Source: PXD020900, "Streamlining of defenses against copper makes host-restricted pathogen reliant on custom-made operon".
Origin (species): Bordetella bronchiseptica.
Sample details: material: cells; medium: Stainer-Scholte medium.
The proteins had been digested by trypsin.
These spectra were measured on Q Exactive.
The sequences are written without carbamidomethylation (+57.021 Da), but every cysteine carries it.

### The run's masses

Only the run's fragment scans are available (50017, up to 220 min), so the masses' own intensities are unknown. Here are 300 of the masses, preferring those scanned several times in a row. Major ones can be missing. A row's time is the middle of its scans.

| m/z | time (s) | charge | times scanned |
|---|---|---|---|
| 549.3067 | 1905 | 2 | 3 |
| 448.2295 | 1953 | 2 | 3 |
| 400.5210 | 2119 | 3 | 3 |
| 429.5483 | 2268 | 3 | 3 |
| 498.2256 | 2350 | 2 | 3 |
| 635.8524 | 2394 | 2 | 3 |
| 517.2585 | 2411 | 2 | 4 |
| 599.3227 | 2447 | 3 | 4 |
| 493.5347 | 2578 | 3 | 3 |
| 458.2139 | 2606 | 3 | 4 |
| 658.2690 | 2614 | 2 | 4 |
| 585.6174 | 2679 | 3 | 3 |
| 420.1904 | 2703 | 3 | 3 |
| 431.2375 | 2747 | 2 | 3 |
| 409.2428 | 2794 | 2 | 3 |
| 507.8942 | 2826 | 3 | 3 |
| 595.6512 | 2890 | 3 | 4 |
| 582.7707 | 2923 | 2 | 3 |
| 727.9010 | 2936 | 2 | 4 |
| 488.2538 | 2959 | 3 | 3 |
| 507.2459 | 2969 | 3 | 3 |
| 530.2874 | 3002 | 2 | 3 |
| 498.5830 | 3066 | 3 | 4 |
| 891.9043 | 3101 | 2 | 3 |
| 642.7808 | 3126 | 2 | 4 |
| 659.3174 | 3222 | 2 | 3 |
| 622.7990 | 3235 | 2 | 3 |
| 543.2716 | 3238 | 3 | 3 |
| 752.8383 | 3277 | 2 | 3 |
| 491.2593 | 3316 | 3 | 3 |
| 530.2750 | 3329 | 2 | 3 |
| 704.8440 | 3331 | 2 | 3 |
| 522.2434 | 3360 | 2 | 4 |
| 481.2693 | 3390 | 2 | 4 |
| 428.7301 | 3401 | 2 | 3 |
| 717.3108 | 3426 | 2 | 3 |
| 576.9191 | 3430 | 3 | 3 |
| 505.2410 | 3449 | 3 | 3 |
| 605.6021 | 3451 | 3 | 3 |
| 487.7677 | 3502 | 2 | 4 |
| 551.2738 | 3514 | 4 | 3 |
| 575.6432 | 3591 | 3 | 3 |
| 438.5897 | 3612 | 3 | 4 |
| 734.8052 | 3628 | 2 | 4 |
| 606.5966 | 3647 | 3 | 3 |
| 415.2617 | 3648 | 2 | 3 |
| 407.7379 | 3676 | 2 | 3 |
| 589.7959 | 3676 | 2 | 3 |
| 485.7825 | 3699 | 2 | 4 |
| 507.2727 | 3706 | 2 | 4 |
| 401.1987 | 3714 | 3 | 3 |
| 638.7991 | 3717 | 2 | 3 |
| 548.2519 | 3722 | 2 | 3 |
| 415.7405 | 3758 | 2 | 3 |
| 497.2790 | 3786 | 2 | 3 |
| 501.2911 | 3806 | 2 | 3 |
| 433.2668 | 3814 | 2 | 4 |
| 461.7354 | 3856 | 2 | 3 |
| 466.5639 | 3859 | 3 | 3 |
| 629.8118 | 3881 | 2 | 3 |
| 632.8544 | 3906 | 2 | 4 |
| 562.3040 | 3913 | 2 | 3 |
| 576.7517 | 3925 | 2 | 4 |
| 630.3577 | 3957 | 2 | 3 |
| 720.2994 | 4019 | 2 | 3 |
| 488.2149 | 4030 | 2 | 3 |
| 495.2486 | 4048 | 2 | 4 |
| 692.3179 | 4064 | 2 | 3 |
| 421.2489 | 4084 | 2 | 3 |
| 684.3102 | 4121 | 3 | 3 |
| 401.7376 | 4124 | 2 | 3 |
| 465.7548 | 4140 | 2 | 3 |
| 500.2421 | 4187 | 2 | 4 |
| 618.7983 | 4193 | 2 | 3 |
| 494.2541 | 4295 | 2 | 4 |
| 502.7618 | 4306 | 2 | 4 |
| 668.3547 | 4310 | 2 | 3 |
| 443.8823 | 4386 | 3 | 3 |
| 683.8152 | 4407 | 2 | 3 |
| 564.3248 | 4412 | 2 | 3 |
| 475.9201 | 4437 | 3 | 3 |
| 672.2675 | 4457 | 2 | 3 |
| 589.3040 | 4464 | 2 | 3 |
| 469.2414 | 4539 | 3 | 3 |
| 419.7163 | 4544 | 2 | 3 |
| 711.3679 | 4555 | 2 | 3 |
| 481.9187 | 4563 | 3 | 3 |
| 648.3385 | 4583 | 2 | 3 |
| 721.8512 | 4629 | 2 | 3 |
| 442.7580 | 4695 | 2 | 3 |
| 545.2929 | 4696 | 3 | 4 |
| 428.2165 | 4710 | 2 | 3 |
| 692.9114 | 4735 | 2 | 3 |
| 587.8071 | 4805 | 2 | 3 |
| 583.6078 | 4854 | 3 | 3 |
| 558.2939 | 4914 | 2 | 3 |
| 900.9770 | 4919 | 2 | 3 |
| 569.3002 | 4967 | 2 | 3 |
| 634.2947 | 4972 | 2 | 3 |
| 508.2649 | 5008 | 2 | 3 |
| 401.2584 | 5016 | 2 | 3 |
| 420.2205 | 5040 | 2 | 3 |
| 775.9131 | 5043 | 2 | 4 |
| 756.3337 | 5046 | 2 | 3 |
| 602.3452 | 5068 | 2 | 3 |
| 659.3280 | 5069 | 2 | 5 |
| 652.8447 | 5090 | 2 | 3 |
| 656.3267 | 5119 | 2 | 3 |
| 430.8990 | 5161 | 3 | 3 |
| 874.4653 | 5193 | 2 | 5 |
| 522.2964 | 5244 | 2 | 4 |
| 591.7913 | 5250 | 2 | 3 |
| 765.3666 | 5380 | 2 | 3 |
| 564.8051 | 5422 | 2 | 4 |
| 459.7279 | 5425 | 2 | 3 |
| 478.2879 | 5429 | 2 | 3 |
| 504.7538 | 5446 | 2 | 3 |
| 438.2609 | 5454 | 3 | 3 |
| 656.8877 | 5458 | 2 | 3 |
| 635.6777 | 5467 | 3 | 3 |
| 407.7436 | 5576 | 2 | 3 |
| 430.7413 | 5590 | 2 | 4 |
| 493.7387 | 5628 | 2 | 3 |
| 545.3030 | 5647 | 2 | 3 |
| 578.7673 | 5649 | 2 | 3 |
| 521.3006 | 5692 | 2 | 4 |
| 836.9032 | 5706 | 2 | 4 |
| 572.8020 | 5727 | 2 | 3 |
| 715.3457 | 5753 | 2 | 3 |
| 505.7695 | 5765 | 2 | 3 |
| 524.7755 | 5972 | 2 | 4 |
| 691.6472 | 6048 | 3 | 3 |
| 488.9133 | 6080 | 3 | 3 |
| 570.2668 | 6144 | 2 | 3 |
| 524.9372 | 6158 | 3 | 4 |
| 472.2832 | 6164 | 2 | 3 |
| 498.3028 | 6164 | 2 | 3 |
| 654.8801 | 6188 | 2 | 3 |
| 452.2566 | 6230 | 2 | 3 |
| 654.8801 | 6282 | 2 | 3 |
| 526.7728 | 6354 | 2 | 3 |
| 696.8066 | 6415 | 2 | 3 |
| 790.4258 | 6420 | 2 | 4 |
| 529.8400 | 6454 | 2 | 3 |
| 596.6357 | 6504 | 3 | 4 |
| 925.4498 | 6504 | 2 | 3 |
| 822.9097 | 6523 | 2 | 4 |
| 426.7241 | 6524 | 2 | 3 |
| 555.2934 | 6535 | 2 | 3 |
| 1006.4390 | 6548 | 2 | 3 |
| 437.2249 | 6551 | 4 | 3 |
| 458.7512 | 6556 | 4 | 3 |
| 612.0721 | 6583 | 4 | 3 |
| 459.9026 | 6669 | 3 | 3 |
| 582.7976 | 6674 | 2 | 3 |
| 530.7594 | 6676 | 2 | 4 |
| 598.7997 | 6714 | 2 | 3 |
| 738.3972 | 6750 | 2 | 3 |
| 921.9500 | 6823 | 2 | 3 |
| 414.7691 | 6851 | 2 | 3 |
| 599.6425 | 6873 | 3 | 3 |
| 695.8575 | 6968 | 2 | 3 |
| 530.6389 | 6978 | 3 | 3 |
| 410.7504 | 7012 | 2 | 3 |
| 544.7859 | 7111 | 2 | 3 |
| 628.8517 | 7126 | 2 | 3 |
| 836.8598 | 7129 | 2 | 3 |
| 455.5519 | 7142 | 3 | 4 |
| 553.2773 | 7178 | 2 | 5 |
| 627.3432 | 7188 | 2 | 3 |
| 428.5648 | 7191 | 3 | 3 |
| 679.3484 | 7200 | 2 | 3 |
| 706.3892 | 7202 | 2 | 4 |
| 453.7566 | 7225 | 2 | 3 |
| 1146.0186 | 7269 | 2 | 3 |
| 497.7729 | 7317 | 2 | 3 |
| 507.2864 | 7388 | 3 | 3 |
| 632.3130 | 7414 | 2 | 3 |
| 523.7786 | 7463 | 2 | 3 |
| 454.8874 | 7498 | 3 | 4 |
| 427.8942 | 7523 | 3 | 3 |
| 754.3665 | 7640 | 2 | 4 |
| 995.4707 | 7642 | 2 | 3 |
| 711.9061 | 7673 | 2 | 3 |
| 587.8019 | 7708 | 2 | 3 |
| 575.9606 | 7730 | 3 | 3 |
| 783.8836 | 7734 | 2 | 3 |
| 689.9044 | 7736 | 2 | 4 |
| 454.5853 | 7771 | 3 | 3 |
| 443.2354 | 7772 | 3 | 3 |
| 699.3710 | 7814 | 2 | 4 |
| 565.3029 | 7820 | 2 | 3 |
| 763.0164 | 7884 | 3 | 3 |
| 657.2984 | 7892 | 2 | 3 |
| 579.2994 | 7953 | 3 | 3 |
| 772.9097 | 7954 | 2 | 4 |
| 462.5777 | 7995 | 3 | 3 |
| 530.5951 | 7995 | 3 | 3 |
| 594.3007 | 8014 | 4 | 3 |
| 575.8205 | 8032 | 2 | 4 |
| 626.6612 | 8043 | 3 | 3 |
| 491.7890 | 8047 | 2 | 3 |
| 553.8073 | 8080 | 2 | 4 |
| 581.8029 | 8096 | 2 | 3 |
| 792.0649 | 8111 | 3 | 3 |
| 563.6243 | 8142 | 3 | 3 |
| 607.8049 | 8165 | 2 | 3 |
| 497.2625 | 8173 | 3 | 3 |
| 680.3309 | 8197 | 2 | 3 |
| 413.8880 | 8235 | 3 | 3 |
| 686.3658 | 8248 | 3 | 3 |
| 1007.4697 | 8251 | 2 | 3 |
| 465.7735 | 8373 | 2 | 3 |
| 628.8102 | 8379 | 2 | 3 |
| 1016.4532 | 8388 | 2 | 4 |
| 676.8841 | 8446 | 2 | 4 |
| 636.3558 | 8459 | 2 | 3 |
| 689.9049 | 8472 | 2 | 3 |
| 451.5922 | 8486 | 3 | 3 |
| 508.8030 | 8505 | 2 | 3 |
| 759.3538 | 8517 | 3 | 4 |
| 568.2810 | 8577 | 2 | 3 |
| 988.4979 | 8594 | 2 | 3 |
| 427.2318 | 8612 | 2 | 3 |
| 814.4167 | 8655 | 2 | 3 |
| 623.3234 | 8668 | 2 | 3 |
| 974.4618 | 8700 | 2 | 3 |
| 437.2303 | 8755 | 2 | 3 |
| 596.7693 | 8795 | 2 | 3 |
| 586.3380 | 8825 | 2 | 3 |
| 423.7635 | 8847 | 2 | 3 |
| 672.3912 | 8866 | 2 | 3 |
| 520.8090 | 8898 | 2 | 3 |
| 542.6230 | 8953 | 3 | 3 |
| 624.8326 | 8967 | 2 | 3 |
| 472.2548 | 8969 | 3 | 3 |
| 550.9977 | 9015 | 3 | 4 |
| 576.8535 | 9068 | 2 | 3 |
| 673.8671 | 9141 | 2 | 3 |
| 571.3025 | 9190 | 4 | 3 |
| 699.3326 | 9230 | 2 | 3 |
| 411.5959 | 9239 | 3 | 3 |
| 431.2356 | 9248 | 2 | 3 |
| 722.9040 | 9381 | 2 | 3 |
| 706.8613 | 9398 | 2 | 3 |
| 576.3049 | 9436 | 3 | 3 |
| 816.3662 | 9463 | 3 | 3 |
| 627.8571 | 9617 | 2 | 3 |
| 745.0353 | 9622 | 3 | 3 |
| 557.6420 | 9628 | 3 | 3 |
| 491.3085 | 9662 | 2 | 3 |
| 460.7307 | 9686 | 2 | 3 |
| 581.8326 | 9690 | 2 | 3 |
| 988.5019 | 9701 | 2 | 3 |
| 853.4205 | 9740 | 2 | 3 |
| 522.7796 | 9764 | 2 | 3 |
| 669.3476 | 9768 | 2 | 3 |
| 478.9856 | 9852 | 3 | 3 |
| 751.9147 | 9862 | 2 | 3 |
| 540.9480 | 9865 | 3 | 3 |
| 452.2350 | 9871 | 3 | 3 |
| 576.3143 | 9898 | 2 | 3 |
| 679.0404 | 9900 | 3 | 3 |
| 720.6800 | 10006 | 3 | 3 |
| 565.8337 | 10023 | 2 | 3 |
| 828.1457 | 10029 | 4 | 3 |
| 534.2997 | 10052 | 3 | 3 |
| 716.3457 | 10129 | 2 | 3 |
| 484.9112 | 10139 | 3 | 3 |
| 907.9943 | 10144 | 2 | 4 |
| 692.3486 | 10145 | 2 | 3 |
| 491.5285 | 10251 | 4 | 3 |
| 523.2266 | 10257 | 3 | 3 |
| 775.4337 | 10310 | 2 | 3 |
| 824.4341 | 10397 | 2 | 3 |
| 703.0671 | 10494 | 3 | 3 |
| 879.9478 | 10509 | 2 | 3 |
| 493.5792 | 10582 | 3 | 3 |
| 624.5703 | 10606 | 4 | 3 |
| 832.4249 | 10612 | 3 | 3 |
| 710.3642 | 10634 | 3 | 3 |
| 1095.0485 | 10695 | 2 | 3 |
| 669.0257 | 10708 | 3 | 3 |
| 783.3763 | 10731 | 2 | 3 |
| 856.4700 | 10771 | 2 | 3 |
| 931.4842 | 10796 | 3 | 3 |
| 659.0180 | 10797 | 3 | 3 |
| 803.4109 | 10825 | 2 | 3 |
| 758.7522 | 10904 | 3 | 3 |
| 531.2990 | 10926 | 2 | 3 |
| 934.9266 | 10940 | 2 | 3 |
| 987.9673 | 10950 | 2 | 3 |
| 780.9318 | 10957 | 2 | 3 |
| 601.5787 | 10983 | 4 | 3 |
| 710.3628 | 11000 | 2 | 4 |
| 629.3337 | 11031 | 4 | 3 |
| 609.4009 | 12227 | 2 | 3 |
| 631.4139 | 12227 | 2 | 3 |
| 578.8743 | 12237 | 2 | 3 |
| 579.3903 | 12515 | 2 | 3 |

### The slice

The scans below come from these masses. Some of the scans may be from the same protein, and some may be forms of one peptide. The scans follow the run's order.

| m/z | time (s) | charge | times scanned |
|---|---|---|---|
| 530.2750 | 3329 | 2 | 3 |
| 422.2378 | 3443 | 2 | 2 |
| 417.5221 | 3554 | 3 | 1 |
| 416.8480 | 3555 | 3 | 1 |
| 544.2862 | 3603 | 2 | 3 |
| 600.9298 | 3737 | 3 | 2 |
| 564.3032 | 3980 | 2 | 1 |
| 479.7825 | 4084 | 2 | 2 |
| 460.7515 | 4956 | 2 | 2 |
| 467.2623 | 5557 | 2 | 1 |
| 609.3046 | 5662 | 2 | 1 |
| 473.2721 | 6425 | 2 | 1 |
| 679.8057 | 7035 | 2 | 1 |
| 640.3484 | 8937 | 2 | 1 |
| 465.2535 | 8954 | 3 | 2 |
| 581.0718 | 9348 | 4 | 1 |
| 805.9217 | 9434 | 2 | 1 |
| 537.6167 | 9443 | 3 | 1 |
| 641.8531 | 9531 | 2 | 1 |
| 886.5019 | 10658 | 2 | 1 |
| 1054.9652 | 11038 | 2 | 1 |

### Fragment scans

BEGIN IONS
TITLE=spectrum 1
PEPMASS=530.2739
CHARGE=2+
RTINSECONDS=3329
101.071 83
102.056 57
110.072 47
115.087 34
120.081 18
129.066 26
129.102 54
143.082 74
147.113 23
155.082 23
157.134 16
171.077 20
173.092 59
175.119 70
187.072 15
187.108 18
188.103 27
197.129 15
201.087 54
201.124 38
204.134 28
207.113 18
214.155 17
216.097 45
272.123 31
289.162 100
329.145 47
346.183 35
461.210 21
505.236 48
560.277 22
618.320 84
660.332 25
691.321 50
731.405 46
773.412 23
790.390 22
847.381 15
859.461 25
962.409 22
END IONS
Peak identities: y1 175.119 | y2 289.162 | y4 505.236 | y5 618.320 | y6 731.405 | y7 859.461 | b2 201.087 | b3 329.145 | a2 173.092 | imm(Q) 101.071 | imm(E) 102.056
Top hit: AEQIITDNR
Confidence in the match: almost certain, 99%

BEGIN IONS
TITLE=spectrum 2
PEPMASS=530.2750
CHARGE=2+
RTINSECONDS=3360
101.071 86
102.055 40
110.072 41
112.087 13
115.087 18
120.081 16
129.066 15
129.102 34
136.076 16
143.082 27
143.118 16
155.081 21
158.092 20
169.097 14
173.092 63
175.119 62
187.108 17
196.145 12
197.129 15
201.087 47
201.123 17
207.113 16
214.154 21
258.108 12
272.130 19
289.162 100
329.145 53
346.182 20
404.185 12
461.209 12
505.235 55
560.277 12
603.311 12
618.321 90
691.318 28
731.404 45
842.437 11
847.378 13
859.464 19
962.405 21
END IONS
Same precursor as scan 1. Recurring here: that scan's b2, b3, y1, y2, y4, y5, y6 and y7.
Peak identities: y1 175.119 | y2 289.162 | y3 404.185 | y4 505.235 | y5 618.321 | y6 731.404 | y7 859.464 | b2 201.087 | b3 329.145 | y1-NH3 158.092 | y7-NH3 842.437 | a2 173.092 | internal EQ 258.108 | imm(Q) 101.071 | imm(E) 102.055 | imm(R-NH3) 112.087
Top hit: AEQIITDNR
Confidence in the match: almost certain, 99%

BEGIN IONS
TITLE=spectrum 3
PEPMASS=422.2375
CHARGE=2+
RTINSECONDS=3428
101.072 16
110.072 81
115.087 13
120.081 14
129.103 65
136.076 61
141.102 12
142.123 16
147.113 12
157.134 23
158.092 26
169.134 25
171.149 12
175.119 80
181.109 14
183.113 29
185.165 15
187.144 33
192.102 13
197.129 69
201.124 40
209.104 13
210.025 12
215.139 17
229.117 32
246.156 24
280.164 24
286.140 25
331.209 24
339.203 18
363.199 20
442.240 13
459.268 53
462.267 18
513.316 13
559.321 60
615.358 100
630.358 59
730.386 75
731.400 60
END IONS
Peak identities: y1 175.119 | y3 331.209 | y4 459.268 | y6 615.358 | y7 730.386 | b2 229.117 | b3 286.140 | y1-NH3 158.092 | y4-NH3 442.240 | a2 201.124 | imm(Q) 101.072
Top hit: LDGVQGVR
Confidence in the match: almost certain, 99%
Apparently also in the isolation window: ITAPVSTR (2+), giving b2 215.139 | y3 363.199 | y4 462.267 | y5 559.321 | y6 630.358

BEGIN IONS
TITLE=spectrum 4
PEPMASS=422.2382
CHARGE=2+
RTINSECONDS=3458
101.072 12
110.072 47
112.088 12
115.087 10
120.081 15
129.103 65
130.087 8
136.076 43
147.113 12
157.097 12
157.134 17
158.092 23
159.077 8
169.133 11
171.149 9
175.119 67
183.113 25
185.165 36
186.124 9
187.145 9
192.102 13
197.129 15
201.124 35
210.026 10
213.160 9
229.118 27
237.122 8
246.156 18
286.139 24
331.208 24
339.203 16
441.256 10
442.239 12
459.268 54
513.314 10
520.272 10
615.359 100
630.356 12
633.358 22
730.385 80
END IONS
Same precursor as scan 3. The peaks in common include scan 3's b2, b3, y1, y3, y4, y6 and y7.
Peak identities: y1 175.119 | y3 331.208 | y4 459.268 | y6 615.359 | y7 730.385 | b2 229.118 | b3 286.139 | y1-NH3 158.092 | y4-H2O 441.256 | y4-NH3 442.239 | a2 201.124 | internal GV-CO 129.103 | internal GV 157.097 | imm(Q) 101.072 | imm(R-NH3) 112.088
Top hit: LDGVQGVR
Confidence in the match: almost certain, 99%

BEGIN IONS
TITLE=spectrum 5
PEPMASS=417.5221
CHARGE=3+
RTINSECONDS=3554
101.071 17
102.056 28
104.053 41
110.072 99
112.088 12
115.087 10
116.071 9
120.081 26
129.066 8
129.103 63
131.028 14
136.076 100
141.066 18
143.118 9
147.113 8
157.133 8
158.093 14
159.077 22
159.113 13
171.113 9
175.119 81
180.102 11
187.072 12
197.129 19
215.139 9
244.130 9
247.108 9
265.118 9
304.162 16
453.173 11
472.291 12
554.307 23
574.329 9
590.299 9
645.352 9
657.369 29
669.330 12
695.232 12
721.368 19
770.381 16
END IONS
Peak identities: y1 175.119 | y2 304.162 | y4 554.307 | y5 669.330 | y6 770.381 | y1-NH3 158.093 | internal GE-CO 159.077 | internal GE 187.072 | internal YT-H2O 247.108 | internal YT 265.118 | imm(E) 102.056 | imm(M) 104.053 | imm(H) 110.072 | imm(R-NH3) 112.088 | imm(Y) 136.076
Top hit: MGEYTDHIER
Confidence in the match: almost certain, 99%

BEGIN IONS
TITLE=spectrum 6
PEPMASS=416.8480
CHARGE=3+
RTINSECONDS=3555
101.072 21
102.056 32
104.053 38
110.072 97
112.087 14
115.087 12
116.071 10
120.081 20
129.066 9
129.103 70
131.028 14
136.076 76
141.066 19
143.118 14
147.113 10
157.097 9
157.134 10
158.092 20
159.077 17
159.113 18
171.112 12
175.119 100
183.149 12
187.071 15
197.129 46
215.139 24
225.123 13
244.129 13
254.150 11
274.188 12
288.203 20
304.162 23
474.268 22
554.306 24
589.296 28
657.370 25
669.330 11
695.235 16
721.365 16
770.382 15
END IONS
Compared with scan 5, the neutral mass is about 2.02 Da lighter. Recurring here: that scan's y1, y2, y4, y5 and y6.
Peak identities: y1 175.119 | y2 304.162 | y4 554.306 | y5 669.330 | y6 770.382 | b6 695.235 | y1-NH3 158.092 | b2-CH4SO 141.066 | imm(E) 102.056 | imm(M) 104.053 | imm(H) 110.072 | imm(R-NH3) 112.087 | imm(Y) 136.076
Top hit: M[Oxidation]GE[Dehydrated]YTDHIER
Confidence in the match: highly likely, 85%

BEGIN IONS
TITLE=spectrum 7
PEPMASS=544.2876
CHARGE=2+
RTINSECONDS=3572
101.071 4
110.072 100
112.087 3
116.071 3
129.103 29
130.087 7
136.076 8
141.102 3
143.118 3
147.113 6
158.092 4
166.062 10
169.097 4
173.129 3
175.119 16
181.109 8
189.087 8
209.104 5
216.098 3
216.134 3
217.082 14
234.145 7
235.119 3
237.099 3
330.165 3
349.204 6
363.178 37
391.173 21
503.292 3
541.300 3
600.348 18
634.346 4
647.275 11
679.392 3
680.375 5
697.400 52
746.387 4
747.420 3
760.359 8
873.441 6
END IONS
Peak identities: y1 175.119 | y5 503.292 | y6 600.348 | y7 697.400 | y7++ 349.204 | b4 391.173 | y1-NH3 158.092 | y7-H2O 679.392 | y7-NH3 680.375 | a4 363.178 | internal PA-CO 141.102 | internal PA 169.097 | internal AH-CO 181.109 | internal AH 209.104 | internal HP 235.119 | imm(Q) 101.071 | imm(H) 110.072 | imm(R-NH3) 112.087
Top hit: [Gln->pyro-Glu]-QAAHPPATVGR
Confidence in the match: highly likely, 90%
Apparently also in the isolation window: SELLNENDR (2+), giving b2 217.082 | b3 330.165 | y5 647.275 | y6 760.359 | y7 873.441

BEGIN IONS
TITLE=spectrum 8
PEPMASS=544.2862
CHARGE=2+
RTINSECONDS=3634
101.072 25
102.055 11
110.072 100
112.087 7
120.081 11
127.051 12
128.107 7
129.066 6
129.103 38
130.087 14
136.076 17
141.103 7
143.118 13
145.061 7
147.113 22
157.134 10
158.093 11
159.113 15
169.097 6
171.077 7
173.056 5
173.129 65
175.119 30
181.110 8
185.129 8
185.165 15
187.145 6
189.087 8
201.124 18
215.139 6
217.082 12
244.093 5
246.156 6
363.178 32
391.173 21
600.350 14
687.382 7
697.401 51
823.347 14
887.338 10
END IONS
The same precursor as scan 7. The peaks in common include that scan's b4, y1, y6 and y7.
Peak identities: y1 175.119 | y6 600.350 | y7 697.401 | b4 391.173 | y1-NH3 158.093 | a4 363.178 | imm(Q) 101.072 | imm(H) 110.072 | imm(R-NH3) 112.087
Top hit: [Gln->pyro-Glu]-QAAHPPATVGR
Confidence in the match: highly likely, 90%

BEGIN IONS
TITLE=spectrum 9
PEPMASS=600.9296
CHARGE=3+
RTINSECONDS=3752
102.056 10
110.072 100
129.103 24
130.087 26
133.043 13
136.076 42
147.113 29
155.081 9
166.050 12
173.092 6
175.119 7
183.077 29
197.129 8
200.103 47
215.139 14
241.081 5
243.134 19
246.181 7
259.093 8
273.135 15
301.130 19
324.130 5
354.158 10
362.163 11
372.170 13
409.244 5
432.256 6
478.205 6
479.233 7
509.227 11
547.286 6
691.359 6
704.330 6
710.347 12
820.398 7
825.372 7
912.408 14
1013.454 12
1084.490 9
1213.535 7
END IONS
Peak identities: -
Top hit: unidentified

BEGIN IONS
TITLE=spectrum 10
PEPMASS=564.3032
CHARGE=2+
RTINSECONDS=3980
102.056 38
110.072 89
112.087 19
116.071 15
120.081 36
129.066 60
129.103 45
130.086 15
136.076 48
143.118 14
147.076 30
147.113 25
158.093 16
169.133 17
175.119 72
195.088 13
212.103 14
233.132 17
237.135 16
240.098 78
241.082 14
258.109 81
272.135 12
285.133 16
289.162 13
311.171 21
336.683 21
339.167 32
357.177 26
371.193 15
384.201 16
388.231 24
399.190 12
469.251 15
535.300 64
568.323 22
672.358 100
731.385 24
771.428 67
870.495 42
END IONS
Peak identities: y1 175.119 | y2 289.162 | y3 388.231 | y4 535.300 | y5 672.358 | y5++ 336.683 | y6 771.428 | y7 870.495 | b2 258.109 | b3 357.177 | y1-NH3 158.093 | y2-NH3 272.135 | b2-H2O 240.098 | b2-NH3 241.082 | b3-H2O 339.167 | a1 102.056 | internal VH 237.135 | internal HF 285.133 | internal VHF 384.201 | imm(H) 110.072 | imm(R-NH3) 112.087 | imm(F) 120.081
Top hit: EQVVHFVNR
Confidence in the match: almost certain, 99%

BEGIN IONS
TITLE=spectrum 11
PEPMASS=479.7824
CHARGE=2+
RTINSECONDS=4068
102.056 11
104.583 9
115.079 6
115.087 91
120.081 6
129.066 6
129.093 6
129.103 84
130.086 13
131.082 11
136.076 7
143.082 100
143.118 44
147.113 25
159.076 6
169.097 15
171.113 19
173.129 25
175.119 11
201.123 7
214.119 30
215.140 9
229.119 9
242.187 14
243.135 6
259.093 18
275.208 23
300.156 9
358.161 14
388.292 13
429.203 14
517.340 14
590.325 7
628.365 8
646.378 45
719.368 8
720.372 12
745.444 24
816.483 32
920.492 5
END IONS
Peak identities: y1 147.113 | y6 745.444 | y7 816.483 | b2 143.082 | b3 214.119 | y1-H2O 129.103 | y1-NH3 130.086 | a2 115.087
Top hit: AAARKAWGK
Confidence in the match: highly likely, 90%

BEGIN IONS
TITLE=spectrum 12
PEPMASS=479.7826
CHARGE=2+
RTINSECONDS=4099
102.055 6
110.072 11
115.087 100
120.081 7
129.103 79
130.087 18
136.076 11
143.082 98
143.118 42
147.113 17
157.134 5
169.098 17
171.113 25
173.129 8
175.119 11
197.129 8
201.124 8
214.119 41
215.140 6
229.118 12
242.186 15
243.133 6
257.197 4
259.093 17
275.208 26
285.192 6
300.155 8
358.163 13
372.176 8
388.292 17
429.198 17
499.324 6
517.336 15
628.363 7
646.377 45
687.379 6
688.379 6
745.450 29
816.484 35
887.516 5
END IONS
Same precursor as scan 11. Shared peaks include scan 11's b2, b3, y1, y6 and y7.
Peak identities: y1 147.113 | y6 745.450 | y7 816.484 | y8 887.516 | b2 143.082 | b3 214.119 | y1-H2O 129.103 | y1-NH3 130.087 | a2 115.087
Top hit: AAARKAWGK
Confidence in the match: highly likely, 95%

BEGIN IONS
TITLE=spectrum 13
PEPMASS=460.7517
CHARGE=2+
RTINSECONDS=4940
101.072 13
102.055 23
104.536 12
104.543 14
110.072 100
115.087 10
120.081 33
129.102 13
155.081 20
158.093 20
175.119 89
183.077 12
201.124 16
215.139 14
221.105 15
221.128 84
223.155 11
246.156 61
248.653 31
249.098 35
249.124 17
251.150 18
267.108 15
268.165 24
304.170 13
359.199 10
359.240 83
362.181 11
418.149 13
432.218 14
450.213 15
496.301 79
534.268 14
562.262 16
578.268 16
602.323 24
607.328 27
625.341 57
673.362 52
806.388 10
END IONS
Peak identities: y1 175.119 | y2 246.156 | y3 359.240 | y4 496.301 | y4++ 248.653 | y5 625.341 | b2 183.077 | b5 562.262 | y1-NH3 158.093 | y5-H2O 607.328 | y5-H2O++ 304.170 | a2 155.081 | a3 268.165 | a5 534.268 | internal HL-CO 223.155 | internal EH-H2O 249.098 | internal HL 251.150 | internal EH 267.108 | imm(Q) 101.072 | imm(E) 102.055 | imm(H) 110.072
Top hit: [Gln->pyro-Glu]-QAIEHLAR
Confidence in the match: almost certain, 99%

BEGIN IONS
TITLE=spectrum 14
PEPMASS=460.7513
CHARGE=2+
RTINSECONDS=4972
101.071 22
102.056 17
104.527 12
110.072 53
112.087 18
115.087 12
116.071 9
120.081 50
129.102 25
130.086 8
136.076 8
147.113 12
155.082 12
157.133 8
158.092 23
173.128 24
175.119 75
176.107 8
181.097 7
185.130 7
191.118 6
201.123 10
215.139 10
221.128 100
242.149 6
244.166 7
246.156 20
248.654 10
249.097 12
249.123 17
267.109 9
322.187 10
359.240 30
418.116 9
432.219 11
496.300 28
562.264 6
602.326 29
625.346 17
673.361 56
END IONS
The same precursor as scan 13. Recurring here: scan 13's b5, y1, y2, y3, y4, y4++ and y5.
Peak identities: y1 175.119 | y2 246.156 | y3 359.240 | y4 496.300 | y4++ 248.654 | y5 625.346 | b5 562.264 | y1-NH3 158.092 | a2 155.082 | internal HLA 322.187 | imm(Q) 101.071 | imm(E) 102.056 | imm(H) 110.072 | imm(R-NH3) 112.087
Top hit: [Gln->pyro-Glu]-QAIEHLAR
Confidence in the match: almost certain, 99%

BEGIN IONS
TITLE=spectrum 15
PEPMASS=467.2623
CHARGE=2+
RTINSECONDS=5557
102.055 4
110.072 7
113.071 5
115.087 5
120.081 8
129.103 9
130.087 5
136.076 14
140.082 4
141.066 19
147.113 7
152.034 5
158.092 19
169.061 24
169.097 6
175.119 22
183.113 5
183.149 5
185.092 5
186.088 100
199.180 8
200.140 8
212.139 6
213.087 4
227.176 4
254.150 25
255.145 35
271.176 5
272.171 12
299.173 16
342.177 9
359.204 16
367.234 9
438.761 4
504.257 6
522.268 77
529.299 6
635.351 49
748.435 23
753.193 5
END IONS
Peak identities: y1 175.119 | y2 272.171 | y3 359.204 | y4 522.268 | y5 635.351 | y6 748.435 | b2 186.088 | b3 299.173 | y2-NH3 255.145 | y3-NH3 342.177 | y4-H2O 504.257 | b2-NH3 169.061 | a2 158.092 | a3 271.176 | internal SP 185.092 | internal LL-CO 199.180 | internal LL 227.176 | imm(Y) 136.076
Top hit: ANLLYSPR
Confidence in the match: almost certain, 99%

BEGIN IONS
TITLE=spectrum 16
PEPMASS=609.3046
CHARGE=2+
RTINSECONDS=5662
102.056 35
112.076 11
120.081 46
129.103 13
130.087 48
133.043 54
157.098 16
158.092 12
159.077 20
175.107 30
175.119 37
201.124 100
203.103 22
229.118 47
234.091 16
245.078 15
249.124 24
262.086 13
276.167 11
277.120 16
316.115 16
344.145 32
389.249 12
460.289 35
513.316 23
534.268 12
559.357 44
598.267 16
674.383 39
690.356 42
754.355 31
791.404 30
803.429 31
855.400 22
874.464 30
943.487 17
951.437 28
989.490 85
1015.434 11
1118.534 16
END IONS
Peak identities: y1 175.119 | y2 276.167 | y3 389.249 | y4 460.289 | y5 559.357 | y6 674.383 | y7 803.429 | y8 874.464 | y9 989.490 | y10 1118.534 | b2 229.118 | b3 344.145 | y1-NH3 158.092 | a2 201.124 | internal ED 245.078 | internal EDA 316.115 | imm(E) 102.056
Top hit: VEDAEDVALTR
Confidence in the match: almost certain, 99%
Apparently also in the isolation window: TTCTGVEM[Oxidation]FR (2+), giving b2 203.103 | y4 598.267 | y6 754.355 | y7 855.400 | y8 1015.434

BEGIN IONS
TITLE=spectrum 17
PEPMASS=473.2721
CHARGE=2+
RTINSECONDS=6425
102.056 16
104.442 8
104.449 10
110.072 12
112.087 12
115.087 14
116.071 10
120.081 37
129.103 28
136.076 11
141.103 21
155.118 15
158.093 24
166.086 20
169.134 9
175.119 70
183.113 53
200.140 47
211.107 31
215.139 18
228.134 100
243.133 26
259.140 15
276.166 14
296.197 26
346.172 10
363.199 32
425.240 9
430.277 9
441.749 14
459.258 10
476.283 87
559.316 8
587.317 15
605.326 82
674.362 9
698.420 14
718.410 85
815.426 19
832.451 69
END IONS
Peak identities: y1 175.119 | y2 276.166 | y3 363.199 | y4 476.283 | y5 605.326 | y6 718.410 | y7 832.451 | b2 228.134 | y1-NH3 158.093 | y2-NH3 259.140 | y3-NH3 346.172 | y4-NH3 459.258 | y5-H2O 587.317 | y7-NH3 815.426 | b2-NH3 211.107 | a2 200.140 | internal IE-CO 215.139 | internal IE 243.133 | imm(E) 102.056 | imm(R-NH3) 112.087
Top hit: INIELSTR
Confidence in the match: almost certain, 99%

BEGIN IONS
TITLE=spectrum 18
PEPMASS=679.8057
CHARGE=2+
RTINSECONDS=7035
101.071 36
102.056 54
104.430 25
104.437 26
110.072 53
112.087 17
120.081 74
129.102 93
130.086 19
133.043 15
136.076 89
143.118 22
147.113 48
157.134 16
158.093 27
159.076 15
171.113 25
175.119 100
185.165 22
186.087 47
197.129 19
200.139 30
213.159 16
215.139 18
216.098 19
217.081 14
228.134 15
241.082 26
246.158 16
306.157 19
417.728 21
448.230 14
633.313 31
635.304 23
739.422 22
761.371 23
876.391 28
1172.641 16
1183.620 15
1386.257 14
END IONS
Peak identities: y1 175.119 | y2 306.157 | y4 448.230 | y6 633.313 | y7 761.371 | y8 876.391 | b2 241.082 | y1-NH3 158.093 | imm(Q) 101.071 | imm(E) 102.056 | imm(R-NH3) 112.087
Top hit: [Gln->pyro-Glu]-QEELDQGQAAMR
Confidence in the match: almost certain, 99%

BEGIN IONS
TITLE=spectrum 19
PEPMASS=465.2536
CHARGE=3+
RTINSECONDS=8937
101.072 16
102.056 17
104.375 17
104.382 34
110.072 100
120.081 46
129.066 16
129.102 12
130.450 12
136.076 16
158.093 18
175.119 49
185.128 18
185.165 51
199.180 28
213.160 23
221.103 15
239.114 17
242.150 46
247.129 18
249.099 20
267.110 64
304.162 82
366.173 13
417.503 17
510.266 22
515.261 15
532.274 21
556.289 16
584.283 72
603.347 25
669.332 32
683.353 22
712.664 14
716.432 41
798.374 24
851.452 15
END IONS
Peak identities: y1 175.119 | y2 304.162 | y4 532.274 | y5 669.332 | y6 798.374 | b2 129.066 | b3 242.150 | y1-NH3 158.093 | a2 101.072 | imm(E) 102.056 | imm(H) 110.072
Top hit: GAILAGLEHLDER
Confidence in the match: almost certain, 99%

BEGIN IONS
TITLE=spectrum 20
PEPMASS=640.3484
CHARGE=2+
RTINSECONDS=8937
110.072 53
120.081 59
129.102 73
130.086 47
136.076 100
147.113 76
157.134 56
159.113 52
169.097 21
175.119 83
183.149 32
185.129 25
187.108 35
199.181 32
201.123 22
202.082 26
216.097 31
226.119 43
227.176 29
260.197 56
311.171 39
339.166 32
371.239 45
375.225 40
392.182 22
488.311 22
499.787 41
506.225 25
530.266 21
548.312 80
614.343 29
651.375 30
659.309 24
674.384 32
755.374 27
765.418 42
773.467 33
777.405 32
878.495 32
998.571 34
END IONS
Peak identities: y1 147.113 | y2 260.197 | y3 375.225 | y4 488.311 | y5 651.375 | y6 765.418 | y7 878.495 | b2 187.108 | y1-H2O 129.102 | y1-NH3 130.086 | b2-H2O 169.097 | a2 159.113 | internal YLD 392.182 | internal NYLD 506.225 | imm(Y) 136.076
Top hit: VSNTLNYLDIK
Confidence in the match: almost certain, 99%

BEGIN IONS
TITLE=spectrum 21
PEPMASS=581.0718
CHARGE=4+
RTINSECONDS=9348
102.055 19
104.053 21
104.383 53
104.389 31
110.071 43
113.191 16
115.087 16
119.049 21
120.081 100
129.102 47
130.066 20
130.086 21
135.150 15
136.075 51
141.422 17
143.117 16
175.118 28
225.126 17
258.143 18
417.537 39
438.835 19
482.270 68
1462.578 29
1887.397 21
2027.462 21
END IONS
Peak identities: -
Top hit: no peptide assigned

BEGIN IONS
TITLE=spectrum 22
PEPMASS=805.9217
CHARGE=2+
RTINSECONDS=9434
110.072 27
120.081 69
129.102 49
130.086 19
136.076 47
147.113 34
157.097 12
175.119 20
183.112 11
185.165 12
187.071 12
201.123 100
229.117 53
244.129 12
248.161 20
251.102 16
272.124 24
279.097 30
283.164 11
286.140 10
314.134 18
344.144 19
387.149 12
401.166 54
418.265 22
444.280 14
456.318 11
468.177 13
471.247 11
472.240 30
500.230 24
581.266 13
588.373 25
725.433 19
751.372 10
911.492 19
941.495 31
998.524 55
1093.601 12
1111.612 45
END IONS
Peak identities: y1 147.113 | y2 248.161 | y4 418.265 | y6 588.373 | y7 725.433 | y9 911.492 | y10 998.524 | y11 1111.612 | b2 229.117 | b3 344.144 | b4 401.166 | b5 500.230 | y1-H2O 129.102 | y1-NH3 130.086 | y11-H2O 1093.601 | a2 201.123 | a5 472.240 | internal GV 157.097 | internal GE 187.071 | internal DGV 272.124 | internal LDG 286.140 | imm(H) 110.072
Top hit: DLDGVISGEHGIGLTK
Confidence in the match: almost certain, 99%

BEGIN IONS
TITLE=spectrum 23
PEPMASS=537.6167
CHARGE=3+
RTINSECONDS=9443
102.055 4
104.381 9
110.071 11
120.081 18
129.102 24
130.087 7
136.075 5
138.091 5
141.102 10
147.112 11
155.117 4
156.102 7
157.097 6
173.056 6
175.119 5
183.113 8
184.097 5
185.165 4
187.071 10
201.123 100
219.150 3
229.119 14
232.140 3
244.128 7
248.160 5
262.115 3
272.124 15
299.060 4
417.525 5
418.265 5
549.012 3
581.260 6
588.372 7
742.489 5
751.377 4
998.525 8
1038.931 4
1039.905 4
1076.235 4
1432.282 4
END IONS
Same neutral mass as scan 22, at another charge and at about the same time. The peaks in common include scan 22's b2, y1, y2, y4, y6 and y10.
Peak identities: y1 147.112 | y2 248.160 | y4 418.265 | y6 588.372 | y10 998.525 | b2 229.119 | y1-H2O 129.102 | y1-NH3 130.087 | a2 201.123 | internal GV 157.097 | internal DG 173.056 | internal GE 187.071 | internal DGV 272.124 | imm(E) 102.055 | imm(H) 110.071
Top hit: DLDGVISGEHGIGLTK
Confidence in the match: highly likely, 90%

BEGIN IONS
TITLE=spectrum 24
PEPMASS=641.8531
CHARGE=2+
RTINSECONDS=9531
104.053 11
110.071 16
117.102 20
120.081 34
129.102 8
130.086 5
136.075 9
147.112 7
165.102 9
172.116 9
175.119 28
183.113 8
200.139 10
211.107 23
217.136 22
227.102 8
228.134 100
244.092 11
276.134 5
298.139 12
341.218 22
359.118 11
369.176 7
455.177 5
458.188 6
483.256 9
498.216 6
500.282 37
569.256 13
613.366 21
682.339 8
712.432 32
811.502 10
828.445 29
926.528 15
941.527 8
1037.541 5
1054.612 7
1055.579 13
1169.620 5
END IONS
Peak identities: y1 175.119 | y4 500.282 | y5 613.366 | y6 712.432 | y7 811.502 | y8 926.528 | y9 1055.579 | y10 1169.620 | b2 228.134 | y4-NH3 483.256 | b2-NH3 211.107 | b4-NH3 455.177 | a2 200.139 | internal NE 244.092 | internal NED 359.118 | internal NEDV 458.188
Top hit: INEDVVIPLDR
Confidence in the match: almost certain, 99%
Apparently also in the isolation window: VQILPEAAEAIK (2+), giving y1 147.112 | b3 341.218 | y8 828.445 | y9 941.527 | y10 1054.612

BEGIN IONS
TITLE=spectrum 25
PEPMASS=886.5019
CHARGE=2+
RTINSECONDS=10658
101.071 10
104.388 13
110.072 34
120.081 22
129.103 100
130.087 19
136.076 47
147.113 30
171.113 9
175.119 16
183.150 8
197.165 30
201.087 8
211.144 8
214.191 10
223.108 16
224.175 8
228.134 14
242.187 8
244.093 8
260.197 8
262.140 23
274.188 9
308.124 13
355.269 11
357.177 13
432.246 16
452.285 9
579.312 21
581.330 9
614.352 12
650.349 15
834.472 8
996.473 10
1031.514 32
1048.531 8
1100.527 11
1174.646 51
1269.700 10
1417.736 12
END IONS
Peak identities: y1 175.119 | y12 1417.736 | b2 242.187 | b3 355.269 | b2-H2O 224.175 | b4-H2O 452.285 | a2 214.191 | imm(Y) 136.076
Top hit: KLLDIEDANYVPIIR
Confidence in the match: about even, 60%

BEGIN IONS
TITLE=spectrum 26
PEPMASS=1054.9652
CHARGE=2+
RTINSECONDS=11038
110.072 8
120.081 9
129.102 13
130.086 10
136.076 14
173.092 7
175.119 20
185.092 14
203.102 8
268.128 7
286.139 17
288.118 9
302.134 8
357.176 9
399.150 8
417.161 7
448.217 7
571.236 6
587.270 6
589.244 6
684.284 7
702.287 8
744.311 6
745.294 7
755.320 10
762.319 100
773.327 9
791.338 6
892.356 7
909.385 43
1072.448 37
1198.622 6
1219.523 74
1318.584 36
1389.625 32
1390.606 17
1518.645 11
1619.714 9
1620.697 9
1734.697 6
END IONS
Peak identities: y1 175.119 | y4 448.217 | y7 762.319 | y8 909.385 | y9 1072.448 | y10 1219.523 | y11 1318.584 | y12 1389.625 | y14 1619.714 | b2 203.102 | b8 791.338 | y7-H2O 744.311 | y7-NH3 745.294 | y8-NH3 892.356 | b2-H2O 185.092 | b3-H2O 286.139 | b4-H2O 357.176 | b7-H2O 702.287 | b8-H2O 773.327 | internal TA 173.092 | internal TAD 288.118 | internal TEA 302.134 | internal ADTE 417.161 | imm(F) 120.081 | imm(Y) 136.076
Top hit: TTTADTEAVFYFPGCGSER
Confidence in the match: almost certain, 99%

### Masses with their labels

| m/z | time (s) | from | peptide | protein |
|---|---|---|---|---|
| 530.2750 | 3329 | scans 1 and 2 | AEQIITDNR | PF12447 family protein (A0ABR4RJ94) |
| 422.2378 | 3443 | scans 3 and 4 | LDGVQGVR | PF12447 family protein (A0ABR4RJ94) |
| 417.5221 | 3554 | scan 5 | MGEYTDHIER | PF12447 family protein (A0ABR4RJ94) |
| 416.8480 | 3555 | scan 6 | M[Oxidation]GE[Dehydrated]YTDHIER | PF12447 family protein (A0ABR4RJ94) |
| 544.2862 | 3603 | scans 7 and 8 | [Gln->pyro-Glu]-QAAHPPATVGR | PF12447 family protein (A0ABR4RJ94) |
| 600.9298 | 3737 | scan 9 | not assigned | - |
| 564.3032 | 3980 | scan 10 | EQVVHFVNR | PF12447 family protein (A0ABR4RJ94) |
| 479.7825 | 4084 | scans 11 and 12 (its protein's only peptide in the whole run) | AAARKAWGK | Uncharacterized protein (A0A0H3LTJ0) (rests on one peptide) |
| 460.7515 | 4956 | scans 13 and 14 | [Gln->pyro-Glu]-QAIEHLAR | PF12447 family protein (A0ABR4RJ94) |
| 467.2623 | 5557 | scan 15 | ANLLYSPR | PF12447 family protein (A0ABR4RJ94) |
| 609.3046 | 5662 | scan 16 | VEDAEDVALTR | PF12447 family protein (A0ABR4RJ94) |
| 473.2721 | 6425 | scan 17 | INIELSTR | PF12447 family protein (A0ABR4RJ94) |
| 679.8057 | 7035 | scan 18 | [Gln->pyro-Glu]-QEELDQGQAAMR | PF12447 family protein (A0ABR4RJ94) |
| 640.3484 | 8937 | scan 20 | VSNTLNYLDIK | PF12447 family protein (A0ABR4RJ94) |
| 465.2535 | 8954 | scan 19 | GAILAGLEHLDER | PF12447 family protein (A0ABR4RJ94) |
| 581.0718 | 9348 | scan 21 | not assigned | - |
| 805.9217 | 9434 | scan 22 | DLDGVISGEHGIGLTK | PF12447 family protein (A0ABR4RJ94) |
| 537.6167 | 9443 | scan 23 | DLDGVISGEHGIGLTK | PF12447 family protein (A0ABR4RJ94) |
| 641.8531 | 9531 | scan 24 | INEDVVIPLDR | PF12447 family protein (A0ABR4RJ94) |
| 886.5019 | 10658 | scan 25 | KLLDIEDANYVPIIR (uncertain) | PF12447 family protein (A0ABR4RJ94), if the peptide is right |
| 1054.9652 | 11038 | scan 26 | TTTADTEAVFYFPGCGSER | PF12447 family protein (A0ABR4RJ94) |

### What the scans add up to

- Scans 1, 2, 3, 4, 5, 6, 7, 8, 10, 13, 14, 15, 16, 17, 18, 19, 20, 22, 23, 24 and 26: 15 peptides of PF12447 family protein (L490_4310, A0ABR4RJ94). These scans cover residues 440-452, 534-562, 584-594, 604-611, 750-765, 851-858, 979-989, 994-1002, 1033-1051, 1093-1101, 1107-1117, 1158-1165 and 1222-1233 of its 1299 residues. Scan 25 may belong here too.